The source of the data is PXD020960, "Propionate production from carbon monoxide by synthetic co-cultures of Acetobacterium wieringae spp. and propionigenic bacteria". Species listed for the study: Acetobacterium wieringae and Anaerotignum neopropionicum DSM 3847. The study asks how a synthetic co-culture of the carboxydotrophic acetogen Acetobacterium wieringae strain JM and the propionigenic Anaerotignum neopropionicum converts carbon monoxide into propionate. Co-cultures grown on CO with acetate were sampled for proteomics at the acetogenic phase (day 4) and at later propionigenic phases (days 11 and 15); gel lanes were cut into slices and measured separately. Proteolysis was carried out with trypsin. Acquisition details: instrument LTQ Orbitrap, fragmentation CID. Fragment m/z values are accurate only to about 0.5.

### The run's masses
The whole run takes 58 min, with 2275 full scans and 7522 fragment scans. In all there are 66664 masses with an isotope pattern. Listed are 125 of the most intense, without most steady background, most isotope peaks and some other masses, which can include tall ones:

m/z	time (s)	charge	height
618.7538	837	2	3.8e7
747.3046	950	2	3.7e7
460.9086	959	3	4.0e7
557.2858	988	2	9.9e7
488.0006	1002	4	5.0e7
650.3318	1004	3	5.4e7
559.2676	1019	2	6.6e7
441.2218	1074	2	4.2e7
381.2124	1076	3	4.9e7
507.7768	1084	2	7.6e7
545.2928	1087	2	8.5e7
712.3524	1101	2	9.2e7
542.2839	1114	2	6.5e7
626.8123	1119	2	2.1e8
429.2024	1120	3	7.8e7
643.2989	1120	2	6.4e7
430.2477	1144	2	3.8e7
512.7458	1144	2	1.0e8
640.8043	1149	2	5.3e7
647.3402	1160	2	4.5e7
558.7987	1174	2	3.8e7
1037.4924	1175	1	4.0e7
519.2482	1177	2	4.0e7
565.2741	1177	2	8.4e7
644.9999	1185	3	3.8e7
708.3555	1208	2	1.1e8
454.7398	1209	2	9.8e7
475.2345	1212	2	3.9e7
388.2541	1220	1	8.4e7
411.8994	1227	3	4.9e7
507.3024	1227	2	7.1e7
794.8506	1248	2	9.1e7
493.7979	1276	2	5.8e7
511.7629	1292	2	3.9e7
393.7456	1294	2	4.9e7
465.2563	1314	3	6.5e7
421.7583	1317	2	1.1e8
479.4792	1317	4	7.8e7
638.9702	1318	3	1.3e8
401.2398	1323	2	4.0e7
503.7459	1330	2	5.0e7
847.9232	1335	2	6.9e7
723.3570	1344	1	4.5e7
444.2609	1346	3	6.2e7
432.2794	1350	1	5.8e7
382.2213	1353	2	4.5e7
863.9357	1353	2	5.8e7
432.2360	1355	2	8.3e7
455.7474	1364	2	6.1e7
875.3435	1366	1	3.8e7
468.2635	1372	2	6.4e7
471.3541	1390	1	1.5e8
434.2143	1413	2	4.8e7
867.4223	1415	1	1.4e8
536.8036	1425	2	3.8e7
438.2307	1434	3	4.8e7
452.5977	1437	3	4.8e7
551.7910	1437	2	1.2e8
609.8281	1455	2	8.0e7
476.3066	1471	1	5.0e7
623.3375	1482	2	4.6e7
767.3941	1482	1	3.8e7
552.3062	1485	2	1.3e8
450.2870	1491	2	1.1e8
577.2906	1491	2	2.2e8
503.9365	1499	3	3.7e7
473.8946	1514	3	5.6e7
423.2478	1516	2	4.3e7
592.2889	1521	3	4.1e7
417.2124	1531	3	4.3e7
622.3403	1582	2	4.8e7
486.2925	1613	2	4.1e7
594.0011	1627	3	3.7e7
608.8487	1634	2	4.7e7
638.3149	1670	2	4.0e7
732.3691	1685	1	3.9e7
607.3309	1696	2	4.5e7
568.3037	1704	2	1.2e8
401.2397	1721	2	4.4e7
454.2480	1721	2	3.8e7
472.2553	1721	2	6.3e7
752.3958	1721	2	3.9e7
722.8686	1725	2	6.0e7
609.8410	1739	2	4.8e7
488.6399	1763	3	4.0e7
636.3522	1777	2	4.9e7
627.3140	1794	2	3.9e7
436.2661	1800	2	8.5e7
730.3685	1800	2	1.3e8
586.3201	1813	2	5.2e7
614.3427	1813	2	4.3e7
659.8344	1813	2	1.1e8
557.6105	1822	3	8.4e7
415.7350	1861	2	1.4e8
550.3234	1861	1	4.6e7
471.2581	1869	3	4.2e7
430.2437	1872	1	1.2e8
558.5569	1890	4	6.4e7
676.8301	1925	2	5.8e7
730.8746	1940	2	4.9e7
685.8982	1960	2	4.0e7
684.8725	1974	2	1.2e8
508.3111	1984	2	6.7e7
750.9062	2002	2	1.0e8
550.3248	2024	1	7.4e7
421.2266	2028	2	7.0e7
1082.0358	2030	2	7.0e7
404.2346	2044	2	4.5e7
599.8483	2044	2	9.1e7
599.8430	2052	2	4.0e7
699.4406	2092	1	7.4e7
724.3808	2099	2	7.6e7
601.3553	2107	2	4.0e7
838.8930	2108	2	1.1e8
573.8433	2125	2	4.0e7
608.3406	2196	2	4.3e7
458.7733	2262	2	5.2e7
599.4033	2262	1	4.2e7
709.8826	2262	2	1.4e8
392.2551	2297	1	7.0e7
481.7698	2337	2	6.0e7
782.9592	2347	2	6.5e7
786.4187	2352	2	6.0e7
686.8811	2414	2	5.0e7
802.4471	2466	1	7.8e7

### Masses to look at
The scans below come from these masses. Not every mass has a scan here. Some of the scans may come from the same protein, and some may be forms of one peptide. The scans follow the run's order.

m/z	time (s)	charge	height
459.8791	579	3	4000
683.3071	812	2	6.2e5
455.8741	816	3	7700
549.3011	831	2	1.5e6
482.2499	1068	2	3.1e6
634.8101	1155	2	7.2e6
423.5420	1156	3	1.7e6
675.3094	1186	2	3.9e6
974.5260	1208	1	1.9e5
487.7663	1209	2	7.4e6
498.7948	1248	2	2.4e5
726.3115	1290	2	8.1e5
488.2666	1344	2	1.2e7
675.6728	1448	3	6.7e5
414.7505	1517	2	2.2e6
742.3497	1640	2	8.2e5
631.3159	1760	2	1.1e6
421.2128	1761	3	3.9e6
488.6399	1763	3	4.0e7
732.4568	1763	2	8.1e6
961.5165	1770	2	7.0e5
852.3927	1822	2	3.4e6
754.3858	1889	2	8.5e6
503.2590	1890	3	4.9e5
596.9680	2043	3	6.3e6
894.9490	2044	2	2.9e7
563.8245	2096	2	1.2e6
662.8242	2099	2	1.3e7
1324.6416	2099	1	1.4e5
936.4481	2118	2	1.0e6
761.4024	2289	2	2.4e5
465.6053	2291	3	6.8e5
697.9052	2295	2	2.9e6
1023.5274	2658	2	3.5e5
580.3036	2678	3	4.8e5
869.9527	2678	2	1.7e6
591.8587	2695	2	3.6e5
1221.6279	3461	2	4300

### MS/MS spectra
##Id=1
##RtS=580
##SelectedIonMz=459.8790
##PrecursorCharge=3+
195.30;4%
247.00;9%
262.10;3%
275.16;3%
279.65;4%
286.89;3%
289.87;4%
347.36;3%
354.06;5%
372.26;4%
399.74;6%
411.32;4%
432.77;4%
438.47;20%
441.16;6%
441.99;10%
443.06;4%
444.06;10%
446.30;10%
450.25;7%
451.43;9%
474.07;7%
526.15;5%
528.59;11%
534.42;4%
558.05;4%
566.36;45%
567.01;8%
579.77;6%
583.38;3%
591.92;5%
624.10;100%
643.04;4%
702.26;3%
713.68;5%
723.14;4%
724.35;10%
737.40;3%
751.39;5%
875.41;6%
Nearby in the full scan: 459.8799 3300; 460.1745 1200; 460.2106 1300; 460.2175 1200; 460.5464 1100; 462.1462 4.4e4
Best candidate: MDGKAPANM[Oxidation]EAAR (0.98)
Protein: Endo-1,4-beta-xylanase A (xynA1_1, A0A136WID8, Anaerotignum neopropionicum)
Fragment matches: 446.30 y4, 875.41 y8, 438.47 y8²⁺, 566.36 y11²⁺, 624.10 y12²⁺, 247.00 b2, 567.01 b11²⁺

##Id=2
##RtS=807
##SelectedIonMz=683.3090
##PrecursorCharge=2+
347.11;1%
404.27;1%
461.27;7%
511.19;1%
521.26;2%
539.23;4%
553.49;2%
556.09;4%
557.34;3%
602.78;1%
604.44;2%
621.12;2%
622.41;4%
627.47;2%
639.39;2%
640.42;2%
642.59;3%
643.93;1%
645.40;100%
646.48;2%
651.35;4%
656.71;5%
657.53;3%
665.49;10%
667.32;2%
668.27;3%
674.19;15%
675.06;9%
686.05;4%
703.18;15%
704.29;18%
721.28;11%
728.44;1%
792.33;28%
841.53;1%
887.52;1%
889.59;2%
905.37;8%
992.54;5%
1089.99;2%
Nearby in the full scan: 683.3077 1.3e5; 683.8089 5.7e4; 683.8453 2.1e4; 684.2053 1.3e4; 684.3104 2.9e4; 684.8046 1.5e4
Best candidate: GSDNSLM[Oxidation]PSGGATR (0.99)
Protein: Endo-1,4-beta-xylanase A (xynA1_1, A0A136WID8, Anaerotignum neopropionicum)
Fragment matches: 404.27 y4, 645.40 y7, 792.33 y8, 992.54 y10, 721.28 b7, 627.47 y7-H2O, 703.18 b7-H2O, 704.29 b7-NH3, 674.19 prec-H2O²⁺, 646.48 y7 isotope

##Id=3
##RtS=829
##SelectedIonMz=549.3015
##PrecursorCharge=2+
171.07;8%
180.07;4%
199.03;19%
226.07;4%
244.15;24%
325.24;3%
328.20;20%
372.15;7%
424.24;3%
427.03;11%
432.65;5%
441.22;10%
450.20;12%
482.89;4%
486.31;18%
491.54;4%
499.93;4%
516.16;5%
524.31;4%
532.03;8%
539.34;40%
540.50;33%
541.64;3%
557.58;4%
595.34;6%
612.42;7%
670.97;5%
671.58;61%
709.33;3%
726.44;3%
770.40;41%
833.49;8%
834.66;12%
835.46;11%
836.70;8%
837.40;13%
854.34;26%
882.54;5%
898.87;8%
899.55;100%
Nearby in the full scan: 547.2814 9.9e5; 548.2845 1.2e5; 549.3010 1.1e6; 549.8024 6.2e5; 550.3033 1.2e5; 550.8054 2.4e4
Best candidate: VVEVNANQPK (0.99)
Protein: Sporulation and spore germination (CLNEO_15710, A0A136WER8, Anaerotignum neopropionicum)
Fragment matches: 244.15 y2, 372.15 y3, 486.31 y4, 671.58 y6, 770.40 y7, 899.55 y8, 450.20 y8²⁺, 499.93 y9²⁺, 199.03 b2, 328.20 b3, 427.03 b4, 612.42 b6, 726.44 b7, 854.34 b8, 226.07 y2-H2O, 882.54 y8-NH3, 441.22 y8-H2O²⁺, 524.31 b5-NH3, 595.34 b6-NH3, 709.33 b7-NH3, 837.40 b8-NH3, 171.07 a2

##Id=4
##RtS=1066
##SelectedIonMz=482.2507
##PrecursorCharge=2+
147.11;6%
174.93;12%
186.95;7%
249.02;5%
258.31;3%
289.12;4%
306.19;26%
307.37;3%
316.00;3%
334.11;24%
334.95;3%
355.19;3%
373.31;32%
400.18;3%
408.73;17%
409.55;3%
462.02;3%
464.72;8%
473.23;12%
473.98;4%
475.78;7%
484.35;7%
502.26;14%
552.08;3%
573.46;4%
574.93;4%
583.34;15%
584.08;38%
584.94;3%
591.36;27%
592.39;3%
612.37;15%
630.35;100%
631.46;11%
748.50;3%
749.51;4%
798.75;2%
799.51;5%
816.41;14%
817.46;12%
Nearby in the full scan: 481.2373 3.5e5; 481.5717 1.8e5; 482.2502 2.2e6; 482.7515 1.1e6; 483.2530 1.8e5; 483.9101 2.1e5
Best candidate: FWKEPEK (0.99)
Protein: Ubiquinone/menaquinone biosynthesis C-methyltransferase UbiE (ubiE_4, A0A136WB66, Anaerotignum neopropionicum)
Fragment matches: 147.11 y1, 373.31 y3, 502.26 y4, 630.35 y5, 816.41 y6, 408.73 y6²⁺, 334.11 b2, 591.36 b4, 355.19 y3-H2O, 484.35 y4-H2O, 612.37 y5-H2O, 306.19 a2, 473.23 prec-H2O²⁺, 592.39 b4 isotope, 631.46 y5 isotope

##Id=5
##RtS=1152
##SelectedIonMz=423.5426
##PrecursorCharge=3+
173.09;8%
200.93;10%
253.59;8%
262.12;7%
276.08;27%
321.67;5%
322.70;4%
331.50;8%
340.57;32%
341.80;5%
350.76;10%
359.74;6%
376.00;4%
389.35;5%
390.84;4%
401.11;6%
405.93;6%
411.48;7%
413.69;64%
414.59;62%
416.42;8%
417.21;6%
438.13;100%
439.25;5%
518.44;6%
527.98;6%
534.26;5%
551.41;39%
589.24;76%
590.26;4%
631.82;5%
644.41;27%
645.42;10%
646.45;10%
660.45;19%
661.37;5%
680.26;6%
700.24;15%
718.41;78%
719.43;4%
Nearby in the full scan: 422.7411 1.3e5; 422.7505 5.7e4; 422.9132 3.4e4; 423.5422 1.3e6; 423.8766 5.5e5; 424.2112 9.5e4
Best candidate: HGDQIEAEIEK (0.99)
Protein: Fumarylacetoacetate hydrolase family protein (ACWI_28430, A0A1F2PF67, Acetobacterium wieringae)
Fragment matches: 389.35 y3, 518.44 y4, 589.24 y5, 718.41 y6, 359.74 y6²⁺, 416.42 y7²⁺, 438.13 b4, 551.41 b5, 680.26 b6, 340.57 b6²⁺, 350.76 y6-H2O²⁺, 276.08 y2 or b5²⁺, 439.25 b4 isotope, 590.26 y5 isotope, 719.43 y6 isotope

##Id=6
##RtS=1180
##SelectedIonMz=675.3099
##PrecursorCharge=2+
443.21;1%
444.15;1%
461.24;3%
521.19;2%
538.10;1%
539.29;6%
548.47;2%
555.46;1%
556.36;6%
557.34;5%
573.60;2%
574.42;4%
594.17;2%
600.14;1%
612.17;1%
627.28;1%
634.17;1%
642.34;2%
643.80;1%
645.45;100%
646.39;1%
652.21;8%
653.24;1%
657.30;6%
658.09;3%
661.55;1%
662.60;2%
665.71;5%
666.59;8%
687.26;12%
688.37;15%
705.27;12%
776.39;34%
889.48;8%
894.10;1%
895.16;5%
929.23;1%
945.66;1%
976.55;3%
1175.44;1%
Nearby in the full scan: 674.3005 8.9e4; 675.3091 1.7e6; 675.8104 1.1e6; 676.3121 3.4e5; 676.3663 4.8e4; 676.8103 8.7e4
Relative to scan 2, the neutral mass is about 16.00 Da lighter. The peaks in common include scan 2's y7. Shifted by that mass: scan 2's b7 to 705.27, y8 to 776.39, y10 to 976.55.
Best candidate: GSDNSLMPSGGATR (0.99)
Protein: Endo-1,4-beta-xylanase A (xynA1_1, A0A136WID8, Anaerotignum neopropionicum)
Fragment matches: 645.45 y7, 776.39 y8, 976.55 y10, 574.42 b6, 705.27 b7, 556.36 b6-H2O, 687.26 b7-H2O, 688.37 b7-NH3, 889.48 y9 or b9, 666.59 prec-H2O²⁺, 646.39 y7 isotope

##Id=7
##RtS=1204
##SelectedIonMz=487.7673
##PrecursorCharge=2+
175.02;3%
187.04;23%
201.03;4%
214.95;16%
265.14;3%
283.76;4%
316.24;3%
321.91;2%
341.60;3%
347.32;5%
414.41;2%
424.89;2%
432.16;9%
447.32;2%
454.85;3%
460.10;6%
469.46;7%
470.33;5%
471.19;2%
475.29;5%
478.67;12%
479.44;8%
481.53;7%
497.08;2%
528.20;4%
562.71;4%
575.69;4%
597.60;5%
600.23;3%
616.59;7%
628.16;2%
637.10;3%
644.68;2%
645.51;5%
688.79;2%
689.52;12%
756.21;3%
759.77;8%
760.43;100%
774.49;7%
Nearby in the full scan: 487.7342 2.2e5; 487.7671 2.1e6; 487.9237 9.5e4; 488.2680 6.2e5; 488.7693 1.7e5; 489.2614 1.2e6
Best candidate: TIANDITAR (0.99)
Protein: Fumarylacetoacetate hydrolase family protein (ACWI_28430, A0A1F2PF67, Acetobacterium wieringae)
Fragment matches: 175.02 y1, 347.32 y3, 689.52 y6, 760.43 y7, 214.95 b2, 187.04 a2, 478.67 prec-H2O²⁺

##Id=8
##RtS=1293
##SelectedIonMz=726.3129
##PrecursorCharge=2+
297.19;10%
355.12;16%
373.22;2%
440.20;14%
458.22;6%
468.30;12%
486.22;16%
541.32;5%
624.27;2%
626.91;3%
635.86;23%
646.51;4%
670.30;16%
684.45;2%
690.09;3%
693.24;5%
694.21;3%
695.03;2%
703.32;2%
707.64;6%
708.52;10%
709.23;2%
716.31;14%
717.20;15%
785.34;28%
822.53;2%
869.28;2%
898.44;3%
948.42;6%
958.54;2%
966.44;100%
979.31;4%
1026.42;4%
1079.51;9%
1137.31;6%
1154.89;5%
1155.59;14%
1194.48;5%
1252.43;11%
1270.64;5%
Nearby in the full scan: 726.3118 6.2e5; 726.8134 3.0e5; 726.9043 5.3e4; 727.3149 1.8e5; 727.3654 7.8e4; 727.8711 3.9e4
Best candidate: EGADIPKEDAEDY (0.99)
Protein: Fumarylacetoacetate hydrolase family protein (ACWI_28430, A0A1F2PF67, Acetobacterium wieringae)
Fragment matches: 297.19 y2, 966.44 y8, 1079.51 y9, 1194.48 y10, 373.22 b4, 486.22 b5, 1026.42 b10, 1155.59 b11, 1270.64 b12, 635.86 b12²⁺, 948.42 y8-H2O, 624.27 y11-H2O²⁺, 355.12 b4-H2O, 468.30 b5-H2O, 693.24 b7-H2O, 822.53 b8-H2O, 1252.43 b12-H2O, 458.22 a5, 717.20 prec-H2O²⁺

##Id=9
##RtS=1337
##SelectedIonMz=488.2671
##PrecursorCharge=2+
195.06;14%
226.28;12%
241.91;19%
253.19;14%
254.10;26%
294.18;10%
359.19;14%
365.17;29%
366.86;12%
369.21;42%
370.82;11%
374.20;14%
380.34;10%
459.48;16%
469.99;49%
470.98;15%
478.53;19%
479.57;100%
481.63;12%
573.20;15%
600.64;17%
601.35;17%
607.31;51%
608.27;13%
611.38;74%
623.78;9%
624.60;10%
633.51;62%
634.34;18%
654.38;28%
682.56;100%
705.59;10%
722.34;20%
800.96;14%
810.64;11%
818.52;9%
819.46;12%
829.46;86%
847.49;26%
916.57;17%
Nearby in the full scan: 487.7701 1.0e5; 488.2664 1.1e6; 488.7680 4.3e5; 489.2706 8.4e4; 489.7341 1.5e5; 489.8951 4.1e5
Best candidate: RPDLEAFK (0.99)
Protein: Ubiquinone/menaquinone biosynthesis C-methyltransferase UbiE (ubiE_4, A0A136WB66, Anaerotignum neopropionicum)
Fragment matches: 294.18 y2, 365.17 y3, 607.31 y5, 722.34 y6, 819.46 y7, 254.10 b2, 369.21 b3, 611.38 b5, 829.46 b7, 226.28 a2, 654.38 a6, 479.57 prec-H2O²⁺, 608.27 y5 isotope

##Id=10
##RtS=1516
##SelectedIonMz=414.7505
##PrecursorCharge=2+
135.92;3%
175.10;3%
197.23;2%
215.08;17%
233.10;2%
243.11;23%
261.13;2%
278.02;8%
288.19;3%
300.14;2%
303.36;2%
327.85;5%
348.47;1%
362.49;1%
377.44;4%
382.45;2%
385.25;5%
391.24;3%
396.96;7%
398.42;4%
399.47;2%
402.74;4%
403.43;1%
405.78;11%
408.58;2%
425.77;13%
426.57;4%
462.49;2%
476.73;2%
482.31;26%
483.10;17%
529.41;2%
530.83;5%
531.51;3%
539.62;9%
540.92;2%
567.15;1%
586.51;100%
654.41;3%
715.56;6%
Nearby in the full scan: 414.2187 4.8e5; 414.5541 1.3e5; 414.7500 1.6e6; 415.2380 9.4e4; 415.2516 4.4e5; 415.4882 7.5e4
Best candidate: LEGIQIR (0.80)
Protein: DUF4430 domain-containing protein (FXB42_11870, A0A5D0WJI3, Acetobacterium wieringae), if the peptide is right
Fragment matches: 175.10 y1, 288.19 y2, 586.51 y5, 243.11 b2, 300.14 b3, 654.41 b6, 215.08 a2, 385.25 a4, 405.78 prec-H2O²⁺

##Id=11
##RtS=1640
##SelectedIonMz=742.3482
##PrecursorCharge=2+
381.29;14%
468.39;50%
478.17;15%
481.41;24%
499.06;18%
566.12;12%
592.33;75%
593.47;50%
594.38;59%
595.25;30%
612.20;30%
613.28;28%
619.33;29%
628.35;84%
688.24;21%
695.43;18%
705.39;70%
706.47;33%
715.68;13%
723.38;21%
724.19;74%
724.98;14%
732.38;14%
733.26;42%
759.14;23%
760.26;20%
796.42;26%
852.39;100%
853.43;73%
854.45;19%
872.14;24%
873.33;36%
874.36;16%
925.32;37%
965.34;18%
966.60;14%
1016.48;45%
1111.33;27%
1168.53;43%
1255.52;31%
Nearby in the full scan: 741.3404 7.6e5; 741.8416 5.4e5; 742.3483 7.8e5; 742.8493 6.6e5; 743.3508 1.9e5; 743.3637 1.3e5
Best candidate: DLSGGEETNISSFK (0.99)
Protein: Endo-1,4-beta-xylanase A (xynA1_1, A0A136WID8, Anaerotignum neopropionicum)
Fragment matches: 381.29 y3, 468.39 y4, 695.43 y6, 796.42 y7, 925.32 y8, 1168.53 y11, 1255.52 y12, 628.35 y12²⁺, 688.24 b7, 1016.48 b10, 619.33 y12-H2O²⁺, 733.26 prec-H2O²⁺

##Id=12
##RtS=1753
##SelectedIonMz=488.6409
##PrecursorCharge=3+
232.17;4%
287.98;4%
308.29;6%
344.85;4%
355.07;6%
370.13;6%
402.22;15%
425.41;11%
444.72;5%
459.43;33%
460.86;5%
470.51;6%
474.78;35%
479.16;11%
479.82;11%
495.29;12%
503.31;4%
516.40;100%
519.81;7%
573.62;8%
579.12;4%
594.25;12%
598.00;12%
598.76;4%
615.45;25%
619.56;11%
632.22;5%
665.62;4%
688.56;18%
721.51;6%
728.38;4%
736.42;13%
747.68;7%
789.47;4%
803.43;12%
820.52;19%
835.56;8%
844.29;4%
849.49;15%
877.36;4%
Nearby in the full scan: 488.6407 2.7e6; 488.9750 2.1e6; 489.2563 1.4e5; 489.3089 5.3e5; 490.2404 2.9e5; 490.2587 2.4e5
Best candidate: ILKPGGVAIVGGGLGR (0.99)
Protein: Ubiquinone/menaquinone biosynthesis C-methyltransferase UbiE (ubiE_4, A0A136WB66, Anaerotignum neopropionicum)
Fragment matches: 232.17 y2, 402.22 y4, 459.43 y5, 516.40 y6, 615.45 y7, 308.29 y7²⁺, 728.38 y8, 619.56 y14²⁺, 736.42 b8, 849.49 b9, 425.41 b9²⁺, 474.78 b10²⁺, 503.31 b11²⁺

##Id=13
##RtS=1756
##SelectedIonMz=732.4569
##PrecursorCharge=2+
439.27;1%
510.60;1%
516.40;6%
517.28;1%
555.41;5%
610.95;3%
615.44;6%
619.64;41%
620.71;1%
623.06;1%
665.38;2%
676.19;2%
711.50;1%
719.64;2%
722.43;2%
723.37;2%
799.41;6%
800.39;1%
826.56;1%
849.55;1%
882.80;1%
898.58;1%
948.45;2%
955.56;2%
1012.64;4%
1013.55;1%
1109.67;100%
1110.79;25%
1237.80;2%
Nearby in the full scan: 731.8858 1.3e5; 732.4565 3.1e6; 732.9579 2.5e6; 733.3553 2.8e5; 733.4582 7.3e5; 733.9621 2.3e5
The same neutral mass as scan 12, at another charge and at about the same time. Shared peaks include scan 12's b9, y6, y7 and y14²⁺.
Best candidate: ILKPGGVAIVGGGLGR (0.99)
Protein: Ubiquinone/menaquinone biosynthesis C-methyltransferase UbiE (ubiE_4, A0A136WB66, Anaerotignum neopropionicum)
Fragment matches: 516.40 y6, 615.44 y7, 799.41 y9, 955.56 y11, 1012.64 y12, 1109.67 y13, 555.41 y13²⁺, 619.64 y14²⁺, 676.19 y15²⁺, 849.55 b9, 517.28 y6 isotope, 800.39 y9 isotope, 1013.55 y12 isotope, 1110.79 y13 isotope

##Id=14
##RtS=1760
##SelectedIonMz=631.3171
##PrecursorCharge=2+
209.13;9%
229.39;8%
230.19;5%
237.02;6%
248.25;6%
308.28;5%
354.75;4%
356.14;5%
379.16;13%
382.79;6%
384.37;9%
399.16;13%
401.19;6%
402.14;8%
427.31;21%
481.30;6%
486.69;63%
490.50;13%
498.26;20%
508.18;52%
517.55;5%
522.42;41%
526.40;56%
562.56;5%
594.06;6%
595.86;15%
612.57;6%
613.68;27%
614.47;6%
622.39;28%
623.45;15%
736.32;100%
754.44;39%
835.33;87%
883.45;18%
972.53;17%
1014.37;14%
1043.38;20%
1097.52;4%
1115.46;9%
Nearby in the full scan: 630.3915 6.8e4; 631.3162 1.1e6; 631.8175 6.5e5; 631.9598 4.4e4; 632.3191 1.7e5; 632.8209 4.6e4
Best candidate: AFAHVIDEMTK (0.99)
Protein: Adenine phosphoribosyltransferase (apt, A0A5D0WVL9, Acetobacterium wieringae)
Fragment matches: 248.25 y2, 379.16 y3, 508.18 y4, 736.32 y6, 835.33 y7, 972.53 y8, 486.69 y8²⁺, 1043.38 y9, 522.42 y9²⁺, 595.86 y10²⁺, 427.31 b4, 526.40 b5, 754.44 b7, 883.45 b8, 1014.37 b9, 1115.46 b10, 1097.52 b10-H2O, 399.16 a4, 498.26 a5, 622.39 prec-H2O²⁺

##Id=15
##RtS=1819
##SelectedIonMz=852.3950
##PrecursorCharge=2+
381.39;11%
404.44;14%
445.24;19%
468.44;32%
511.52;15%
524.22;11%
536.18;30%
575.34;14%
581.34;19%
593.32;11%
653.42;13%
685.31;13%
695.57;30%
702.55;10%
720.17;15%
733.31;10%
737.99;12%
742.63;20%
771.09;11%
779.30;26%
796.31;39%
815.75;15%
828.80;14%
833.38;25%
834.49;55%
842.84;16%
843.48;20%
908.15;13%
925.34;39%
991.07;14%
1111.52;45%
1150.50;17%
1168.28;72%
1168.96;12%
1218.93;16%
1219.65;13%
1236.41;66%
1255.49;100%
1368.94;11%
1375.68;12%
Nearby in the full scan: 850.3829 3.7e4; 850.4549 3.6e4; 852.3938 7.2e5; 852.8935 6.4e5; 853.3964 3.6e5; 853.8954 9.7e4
Compared with scan 11, the neutral mass is about 220.09 Da heavier. Recurring here: scan 11's y3, y4, y6, y7, y8, y11 and y12. Moved by the same mass: that scan's b7 to 908.15 (b9 here), b10 to 1236.41 (b12 here).
Best candidate: GYDLSGGEETNISSFK (0.99)
Protein: Endo-1,4-beta-xylanase A (xynA1_1, A0A136WID8, Anaerotignum neopropionicum)
Fragment matches: 381.39 y3, 468.44 y4, 581.34 y5, 695.57 y6, 796.31 y7, 925.34 y8, 1111.52 y10, 1168.28 y11, 1255.49 y12, 742.63 y14²⁺, 536.18 b5, 593.32 b6, 779.30 b8, 908.15 b9, 1236.41 b12, 1150.50 y11-H2O, 575.34 b6-H2O, 843.48 prec-H2O²⁺

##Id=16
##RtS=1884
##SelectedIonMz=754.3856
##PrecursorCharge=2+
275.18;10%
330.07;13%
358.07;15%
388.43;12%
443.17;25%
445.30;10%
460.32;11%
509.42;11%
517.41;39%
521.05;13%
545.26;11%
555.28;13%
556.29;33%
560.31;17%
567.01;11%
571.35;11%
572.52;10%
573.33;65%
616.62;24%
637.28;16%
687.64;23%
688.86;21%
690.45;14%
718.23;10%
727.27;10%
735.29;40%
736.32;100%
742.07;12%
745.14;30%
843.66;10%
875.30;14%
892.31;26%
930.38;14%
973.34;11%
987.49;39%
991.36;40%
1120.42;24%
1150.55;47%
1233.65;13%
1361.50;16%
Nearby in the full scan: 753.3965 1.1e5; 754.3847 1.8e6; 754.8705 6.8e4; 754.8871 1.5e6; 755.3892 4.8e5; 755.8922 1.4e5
Best candidate: DLEYGSNIVEIQK (0.99)
Protein: Adenine phosphoribosyltransferase (apt, A0A5D0WVL9, Acetobacterium wieringae)
Fragment matches: 275.18 y2, 517.41 y4, 930.38 y8, 987.49 y9, 1150.55 y10, 358.07 b3, 521.05 b4, 892.31 b8, 991.36 b9, 1120.42 b10, 1233.65 b11, 1361.50 b12, 875.30 b8-NH3, 973.34 b9-H2O, 330.07 a3, 745.14 prec-H2O²⁺

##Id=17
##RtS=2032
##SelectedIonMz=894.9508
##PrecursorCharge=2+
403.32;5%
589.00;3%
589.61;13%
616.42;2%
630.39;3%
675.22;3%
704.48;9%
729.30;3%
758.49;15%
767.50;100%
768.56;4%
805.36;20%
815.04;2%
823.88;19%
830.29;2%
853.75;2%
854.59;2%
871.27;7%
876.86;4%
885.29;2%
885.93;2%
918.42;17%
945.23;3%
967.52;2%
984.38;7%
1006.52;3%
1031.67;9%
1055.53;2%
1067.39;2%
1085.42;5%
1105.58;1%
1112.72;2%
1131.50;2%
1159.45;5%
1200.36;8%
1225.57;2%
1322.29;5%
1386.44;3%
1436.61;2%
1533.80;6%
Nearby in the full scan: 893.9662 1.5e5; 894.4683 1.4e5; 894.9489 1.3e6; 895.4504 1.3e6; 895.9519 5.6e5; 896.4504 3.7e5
Best candidate: AALPNYQILTDGEGGGGR (0.99)
Protein: Ubiquinone/menaquinone biosynthesis C-methyltransferase UbiE (ubiE_4, A0A136WB66, Anaerotignum neopropionicum)
Fragment matches: 704.48 y8, 805.36 y9, 918.42 y10, 1031.67 y11, 1159.45 y12, 1436.61 y14, 1533.80 y15, 767.50 y15²⁺, 823.88 y16²⁺, 630.39 b6, 758.49 b7, 871.27 b8, 984.38 b9, 1085.42 b10, 815.04 y16-H2O²⁺, 854.59 b8-NH3, 967.52 b9-NH3, 885.93 prec-H2O²⁺

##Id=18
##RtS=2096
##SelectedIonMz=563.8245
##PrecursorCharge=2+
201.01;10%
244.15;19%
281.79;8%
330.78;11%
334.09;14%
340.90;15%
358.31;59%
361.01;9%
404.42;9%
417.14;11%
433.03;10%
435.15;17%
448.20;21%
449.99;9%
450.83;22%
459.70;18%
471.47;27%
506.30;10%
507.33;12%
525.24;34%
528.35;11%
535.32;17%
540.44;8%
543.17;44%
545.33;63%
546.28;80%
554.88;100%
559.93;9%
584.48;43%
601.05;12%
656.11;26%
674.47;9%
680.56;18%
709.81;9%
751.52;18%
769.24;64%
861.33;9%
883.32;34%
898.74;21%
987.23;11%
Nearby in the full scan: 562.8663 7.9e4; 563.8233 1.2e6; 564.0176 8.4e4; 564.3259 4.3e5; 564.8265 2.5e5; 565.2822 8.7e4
Best candidate: DINSLILNPK (0.80)
Protein: Adenine phosphoribosyltransferase (apt, A0A5D0WVL9, Acetobacterium wieringae), if the peptide is right
Fragment matches: 244.15 y2, 358.31 y3, 471.47 y4, 584.48 y5, 898.74 y8, 449.99 y8²⁺, 506.30 y9²⁺, 543.17 b5, 769.24 b7, 883.32 b8, 525.24 b5-H2O, 751.52 b7-H2O, 201.01 a2, 554.88 prec-H2O²⁺

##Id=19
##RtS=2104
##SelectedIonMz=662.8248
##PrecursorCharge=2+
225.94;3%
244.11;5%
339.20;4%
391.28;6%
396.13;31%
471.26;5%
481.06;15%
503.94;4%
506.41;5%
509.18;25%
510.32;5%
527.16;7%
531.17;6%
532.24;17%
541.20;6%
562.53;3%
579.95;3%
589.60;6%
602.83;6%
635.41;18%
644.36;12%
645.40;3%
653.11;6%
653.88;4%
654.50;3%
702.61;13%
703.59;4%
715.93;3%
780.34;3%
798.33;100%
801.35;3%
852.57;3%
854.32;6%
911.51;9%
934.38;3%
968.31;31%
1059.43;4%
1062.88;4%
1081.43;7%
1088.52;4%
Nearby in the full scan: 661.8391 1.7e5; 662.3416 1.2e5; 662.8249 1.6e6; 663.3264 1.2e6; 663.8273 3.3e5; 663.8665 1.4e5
Best candidate: ENIGIYEDFPK (0.99)
Protein: Adenine phosphoribosyltransferase (apt, A0A5D0WVL9, Acetobacterium wieringae)
Fragment matches: 391.28 y3, 506.41 y4, 635.41 y5, 798.33 y6, 911.51 y7, 968.31 y8, 527.16 b5, 934.38 b8, 780.34 y6-H2O, 532.24 y9-H2O²⁺, 339.20 b3-H2O, 396.13 b4-H2O, 509.18 b5-H2O, 801.35 b7-H2O

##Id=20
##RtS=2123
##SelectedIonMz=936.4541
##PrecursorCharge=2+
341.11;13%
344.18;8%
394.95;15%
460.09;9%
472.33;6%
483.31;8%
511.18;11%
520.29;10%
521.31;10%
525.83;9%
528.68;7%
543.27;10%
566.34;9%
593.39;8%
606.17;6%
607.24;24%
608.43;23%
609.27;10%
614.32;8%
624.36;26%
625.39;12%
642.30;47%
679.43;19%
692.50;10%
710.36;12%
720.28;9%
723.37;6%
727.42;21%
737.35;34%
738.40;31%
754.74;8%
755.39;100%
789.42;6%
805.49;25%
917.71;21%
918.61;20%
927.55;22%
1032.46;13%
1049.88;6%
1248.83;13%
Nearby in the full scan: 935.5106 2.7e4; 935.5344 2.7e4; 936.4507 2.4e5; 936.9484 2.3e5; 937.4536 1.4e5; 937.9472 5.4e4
Best candidate: QYNAFSEGGILTADETR (0.80)
Protein: Fumarylacetoacetate hydrolase family protein (ACWI_28430, A0A1F2PF67, Acetobacterium wieringae), if the peptide is right
Fragment matches: 520.29 y4, 692.50 y6, 805.49 y7, 1032.46 y10, 1248.83 y12, 624.36 b5, 606.17 b5-H2O, 607.24 b5-NH3, 460.09 y8²⁺ or b4-NH3, 927.55 prec-H2O²⁺, 625.39 b5 isotope

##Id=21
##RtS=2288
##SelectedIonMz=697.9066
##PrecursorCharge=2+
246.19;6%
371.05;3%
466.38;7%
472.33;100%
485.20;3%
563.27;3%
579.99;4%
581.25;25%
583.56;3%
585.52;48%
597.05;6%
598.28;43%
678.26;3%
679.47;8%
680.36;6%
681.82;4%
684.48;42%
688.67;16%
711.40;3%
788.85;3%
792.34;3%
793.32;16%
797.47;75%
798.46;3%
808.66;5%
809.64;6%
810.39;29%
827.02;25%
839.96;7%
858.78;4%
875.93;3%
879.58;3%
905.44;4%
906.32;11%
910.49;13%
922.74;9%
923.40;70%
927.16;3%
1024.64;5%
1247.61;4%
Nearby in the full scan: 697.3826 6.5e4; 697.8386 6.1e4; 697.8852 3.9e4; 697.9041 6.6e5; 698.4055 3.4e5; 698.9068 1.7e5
Best candidate: ALDANIIVIPEAR (0.99)
Protein: Adenine phosphoribosyltransferase (apt, A0A5D0WVL9, Acetobacterium wieringae)
Fragment matches: 246.19 y2, 472.33 y4, 585.52 y5, 684.48 y6, 797.47 y7, 910.49 y8, 1024.64 y9, 371.05 b4, 485.20 b5, 598.28 b6, 711.40 b7, 810.39 b8, 923.40 b9, 581.25 b6-NH3, 792.34 b8-H2O, 793.32 b8-NH3, 905.44 b9-H2O, 688.67 prec-H2O²⁺, 798.46 y7 isotope

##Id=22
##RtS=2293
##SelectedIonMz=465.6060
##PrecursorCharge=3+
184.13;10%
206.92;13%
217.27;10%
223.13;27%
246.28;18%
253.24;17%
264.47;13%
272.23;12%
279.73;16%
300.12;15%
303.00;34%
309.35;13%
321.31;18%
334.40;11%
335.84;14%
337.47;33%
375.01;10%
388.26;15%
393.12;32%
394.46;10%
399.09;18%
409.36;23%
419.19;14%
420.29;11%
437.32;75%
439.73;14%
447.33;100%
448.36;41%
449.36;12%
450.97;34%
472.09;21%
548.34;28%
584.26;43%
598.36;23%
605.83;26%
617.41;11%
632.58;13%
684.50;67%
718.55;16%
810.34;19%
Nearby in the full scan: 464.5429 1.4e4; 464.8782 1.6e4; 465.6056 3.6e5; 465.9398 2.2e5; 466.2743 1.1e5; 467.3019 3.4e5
The same neutral mass as scan 21, at another charge and at about the same time. Shared peaks include that scan's b6, b8, y2, y4 and y6.
Best candidate: ALDANIIVIPEAR (0.99)
Protein: Adenine phosphoribosyltransferase (apt, A0A5D0WVL9, Acetobacterium wieringae)
Fragment matches: 246.28 y2, 375.01 y3, 472.09 y4, 684.50 y6, 548.34 y10²⁺, 605.83 y11²⁺, 300.12 b3, 598.36 b6, 810.34 b8, 272.23 a3

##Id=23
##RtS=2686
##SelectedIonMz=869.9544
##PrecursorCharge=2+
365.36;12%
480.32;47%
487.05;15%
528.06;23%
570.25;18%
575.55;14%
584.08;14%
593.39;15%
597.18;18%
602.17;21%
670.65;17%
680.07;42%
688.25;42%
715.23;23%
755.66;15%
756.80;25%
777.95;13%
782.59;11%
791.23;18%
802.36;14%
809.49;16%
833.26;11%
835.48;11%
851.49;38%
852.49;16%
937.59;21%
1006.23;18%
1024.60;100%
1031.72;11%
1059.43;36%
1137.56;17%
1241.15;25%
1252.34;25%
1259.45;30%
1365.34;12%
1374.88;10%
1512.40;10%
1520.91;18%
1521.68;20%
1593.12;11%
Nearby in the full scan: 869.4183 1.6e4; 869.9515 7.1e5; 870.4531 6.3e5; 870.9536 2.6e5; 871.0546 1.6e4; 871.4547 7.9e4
Best candidate: IIFLDISQESLDM[Oxidation]AK (0.99)
Protein: Ubiquinone/menaquinone biosynthesis C-methyltransferase UbiE (ubiE_4, A0A136WB66, Anaerotignum neopropionicum)
Fragment matches: 480.32 y4, 593.39 y5, 680.07 y6, 809.49 y7, 1024.60 y9, 1137.56 y10, 1252.34 y11, 1365.34 y12, 1512.40 y13, 756.80 y13²⁺, 487.05 b4, 602.17 b5, 715.23 b6, 802.36 b7, 1059.43 b9, 1259.45 b11, 1521.68 b13, 791.23 y7-H2O, 584.08 b5-H2O

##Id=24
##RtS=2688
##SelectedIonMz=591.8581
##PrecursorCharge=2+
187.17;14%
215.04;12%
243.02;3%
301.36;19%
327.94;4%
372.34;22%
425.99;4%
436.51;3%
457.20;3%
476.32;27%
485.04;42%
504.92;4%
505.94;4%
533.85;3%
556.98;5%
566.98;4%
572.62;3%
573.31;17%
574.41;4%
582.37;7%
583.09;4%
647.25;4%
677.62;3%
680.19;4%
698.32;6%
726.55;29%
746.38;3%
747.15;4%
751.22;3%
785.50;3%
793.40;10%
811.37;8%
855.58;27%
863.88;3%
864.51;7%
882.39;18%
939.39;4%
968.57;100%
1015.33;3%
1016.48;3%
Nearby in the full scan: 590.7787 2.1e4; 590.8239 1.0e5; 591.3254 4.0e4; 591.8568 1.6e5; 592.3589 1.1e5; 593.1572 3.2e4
Best candidate: TILEQLIAGPK (0.99)
Protein: Sporulation and spore germination (CLNEO_15710, A0A136WER8, Anaerotignum neopropionicum)
Fragment matches: 301.36 y3, 372.34 y4, 485.04 y5, 726.55 y7, 855.58 y8, 968.57 y9, 215.04 b2, 327.94 b3, 457.20 b4, 698.32 b6, 811.37 b7, 882.39 b8, 939.39 b9, 680.19 b6-H2O, 793.40 b7-H2O, 864.51 b8-H2O, 187.17 a2

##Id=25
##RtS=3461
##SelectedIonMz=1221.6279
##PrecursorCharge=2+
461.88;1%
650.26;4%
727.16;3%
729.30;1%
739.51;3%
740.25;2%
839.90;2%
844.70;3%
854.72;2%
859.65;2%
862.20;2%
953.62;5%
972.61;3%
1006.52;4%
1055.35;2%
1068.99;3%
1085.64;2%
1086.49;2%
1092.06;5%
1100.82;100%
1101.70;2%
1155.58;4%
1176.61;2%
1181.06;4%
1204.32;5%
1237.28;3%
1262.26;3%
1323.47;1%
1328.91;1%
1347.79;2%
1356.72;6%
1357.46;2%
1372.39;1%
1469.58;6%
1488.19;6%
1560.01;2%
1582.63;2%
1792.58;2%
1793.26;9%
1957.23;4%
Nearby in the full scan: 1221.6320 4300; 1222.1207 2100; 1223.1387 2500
Best candidate: LQPM[Oxidation]YPLLIQQFVDDYNLSK via the M+1 peak (0.90)
Protein: Ubiquinone/menaquinone biosynthesis C-methyltransferase UbiE (ubiE_4, A0A136WB66, Anaerotignum neopropionicum)
Fragment matches: 739.51 y6, 854.72 y7, 953.62 y8, 1356.72 y11, 1793.26 y15, 972.61 b8, 1100.82 y9 or y18²⁺

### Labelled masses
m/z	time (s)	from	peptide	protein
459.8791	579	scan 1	MDGKAPANM[Oxidation]EAAR	Endo-1,4-beta-xylanase A (A0A136WID8)
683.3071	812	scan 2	GSDNSLM[Oxidation]PSGGATR	Endo-1,4-beta-xylanase A (A0A136WID8)
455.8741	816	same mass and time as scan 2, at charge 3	GSDNSLM[Oxidation]PSGGATR	Endo-1,4-beta-xylanase A (A0A136WID8)
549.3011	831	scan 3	VVEVNANQPK	Sporulation and spore germination (A0A136WER8)
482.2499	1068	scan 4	FWKEPEK	Ubiquinone/menaquinone biosynthesis C-methyltransferase UbiE (A0A136WB66)
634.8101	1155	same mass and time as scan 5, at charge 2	HGDQIEAEIEK	Fumarylacetoacetate hydrolase family protein (A0A1F2PF67)
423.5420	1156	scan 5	HGDQIEAEIEK	Fumarylacetoacetate hydrolase family protein (A0A1F2PF67)
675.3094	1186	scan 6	GSDNSLMPSGGATR	Endo-1,4-beta-xylanase A (A0A136WID8)
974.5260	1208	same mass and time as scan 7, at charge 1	TIANDITAR	Fumarylacetoacetate hydrolase family protein (A0A1F2PF67)
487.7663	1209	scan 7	TIANDITAR	Fumarylacetoacetate hydrolase family protein (A0A1F2PF67)
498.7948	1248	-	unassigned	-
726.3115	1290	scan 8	EGADIPKEDAEDY	Fumarylacetoacetate hydrolase family protein (A0A1F2PF67)
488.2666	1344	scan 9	RPDLEAFK	Ubiquinone/menaquinone biosynthesis C-methyltransferase UbiE (A0A136WB66)
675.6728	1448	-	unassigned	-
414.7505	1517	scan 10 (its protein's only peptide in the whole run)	LEGIQIR (uncertain)	DUF4430 domain-containing protein (A0A5D0WJI3), if the peptide is right (rests on one peptide)
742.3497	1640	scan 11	DLSGGEETNISSFK	Endo-1,4-beta-xylanase A (A0A136WID8)
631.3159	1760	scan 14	AFAHVIDEMTK	apt
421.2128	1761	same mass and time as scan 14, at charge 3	AFAHVIDEMTK	apt
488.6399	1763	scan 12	ILKPGGVAIVGGGLGR	Ubiquinone/menaquinone biosynthesis C-methyltransferase UbiE (A0A136WB66)
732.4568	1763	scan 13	ILKPGGVAIVGGGLGR	Ubiquinone/menaquinone biosynthesis C-methyltransferase UbiE (A0A136WB66)
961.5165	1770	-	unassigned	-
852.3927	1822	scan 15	GYDLSGGEETNISSFK	Endo-1,4-beta-xylanase A (A0A136WID8)
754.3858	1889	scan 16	DLEYGSNIVEIQK	apt
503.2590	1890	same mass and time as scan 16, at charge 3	DLEYGSNIVEIQK	apt
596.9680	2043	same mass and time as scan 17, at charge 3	AALPNYQILTDGEGGGGR	Ubiquinone/menaquinone biosynthesis C-methyltransferase UbiE (A0A136WB66)
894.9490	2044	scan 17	AALPNYQILTDGEGGGGR	Ubiquinone/menaquinone biosynthesis C-methyltransferase UbiE (A0A136WB66)
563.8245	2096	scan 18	DINSLILNPK (uncertain)	apt, if the peptide is right
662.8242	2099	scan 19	ENIGIYEDFPK	apt
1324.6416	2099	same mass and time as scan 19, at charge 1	ENIGIYEDFPK	apt
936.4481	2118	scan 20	QYNAFSEGGILTADETR (uncertain)	Fumarylacetoacetate hydrolase family protein (A0A1F2PF67), if the peptide is right
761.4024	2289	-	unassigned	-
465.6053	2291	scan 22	ALDANIIVIPEAR	apt
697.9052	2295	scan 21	ALDANIIVIPEAR	apt
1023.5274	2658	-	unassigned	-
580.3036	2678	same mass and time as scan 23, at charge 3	IIFLDISQESLDM[Oxidation]AK	Ubiquinone/menaquinone biosynthesis C-methyltransferase UbiE (A0A136WB66)
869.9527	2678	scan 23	IIFLDISQESLDM[Oxidation]AK	Ubiquinone/menaquinone biosynthesis C-methyltransferase UbiE (A0A136WB66)
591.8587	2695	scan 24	TILEQLIAGPK	Sporulation and spore germination (A0A136WER8)
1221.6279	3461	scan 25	LQPM[Oxidation]YPLLIQQFVDDYNLSK via the M+1 peak	Ubiquinone/menaquinone biosynthesis C-methyltransferase UbiE (A0A136WB66)

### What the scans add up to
- Scans 1, 2, 6, 11 and 15: 4 peptides of Endo-1,4-beta-xylanase A (xynA1_1, A0A136WID8, Anaerotignum neopropionicum). These scans cover residues 1400-1412, 1447-1462 and 1486-1499 of its 1515 residues.
- Scans 3 and 24: 2 peptides of Sporulation and spore germination (CLNEO_15710, A0A136WER8, Anaerotignum neopropionicum). These scans cover residues 198-207 and 210-220 of its 319 residues.
- Scans 4, 9, 12, 13, 17, 23 and 25: 6 peptides of Ubiquinone/menaquinone biosynthesis C-methyltransferase UbiE (ubiE_4, A0A136WB66, Anaerotignum neopropionicum). These scans cover residues 11-30, 55-69, 109-115, 123-138, 163-170 and 176-193 of its 199 residues.
- Scans 5, 7 and 8: 3 peptides of Fumarylacetoacetate hydrolase family protein (ACWI_28430, A0A1F2PF67, Acetobacterium wieringae). These scans cover residues 154-166, 171-179 and 278-288 of its 297 residues. Scan 20 may belong here too.
- Scans 14, 16, 19, 21 and 22: 4 peptides of Adenine phosphoribosyltransferase (apt, A0A5D0WVL9, Acetobacterium wieringae). These scans cover residues 5-15, 32-42, 46-58 and 93-105 of its 172 residues. Scan 18 may belong here too.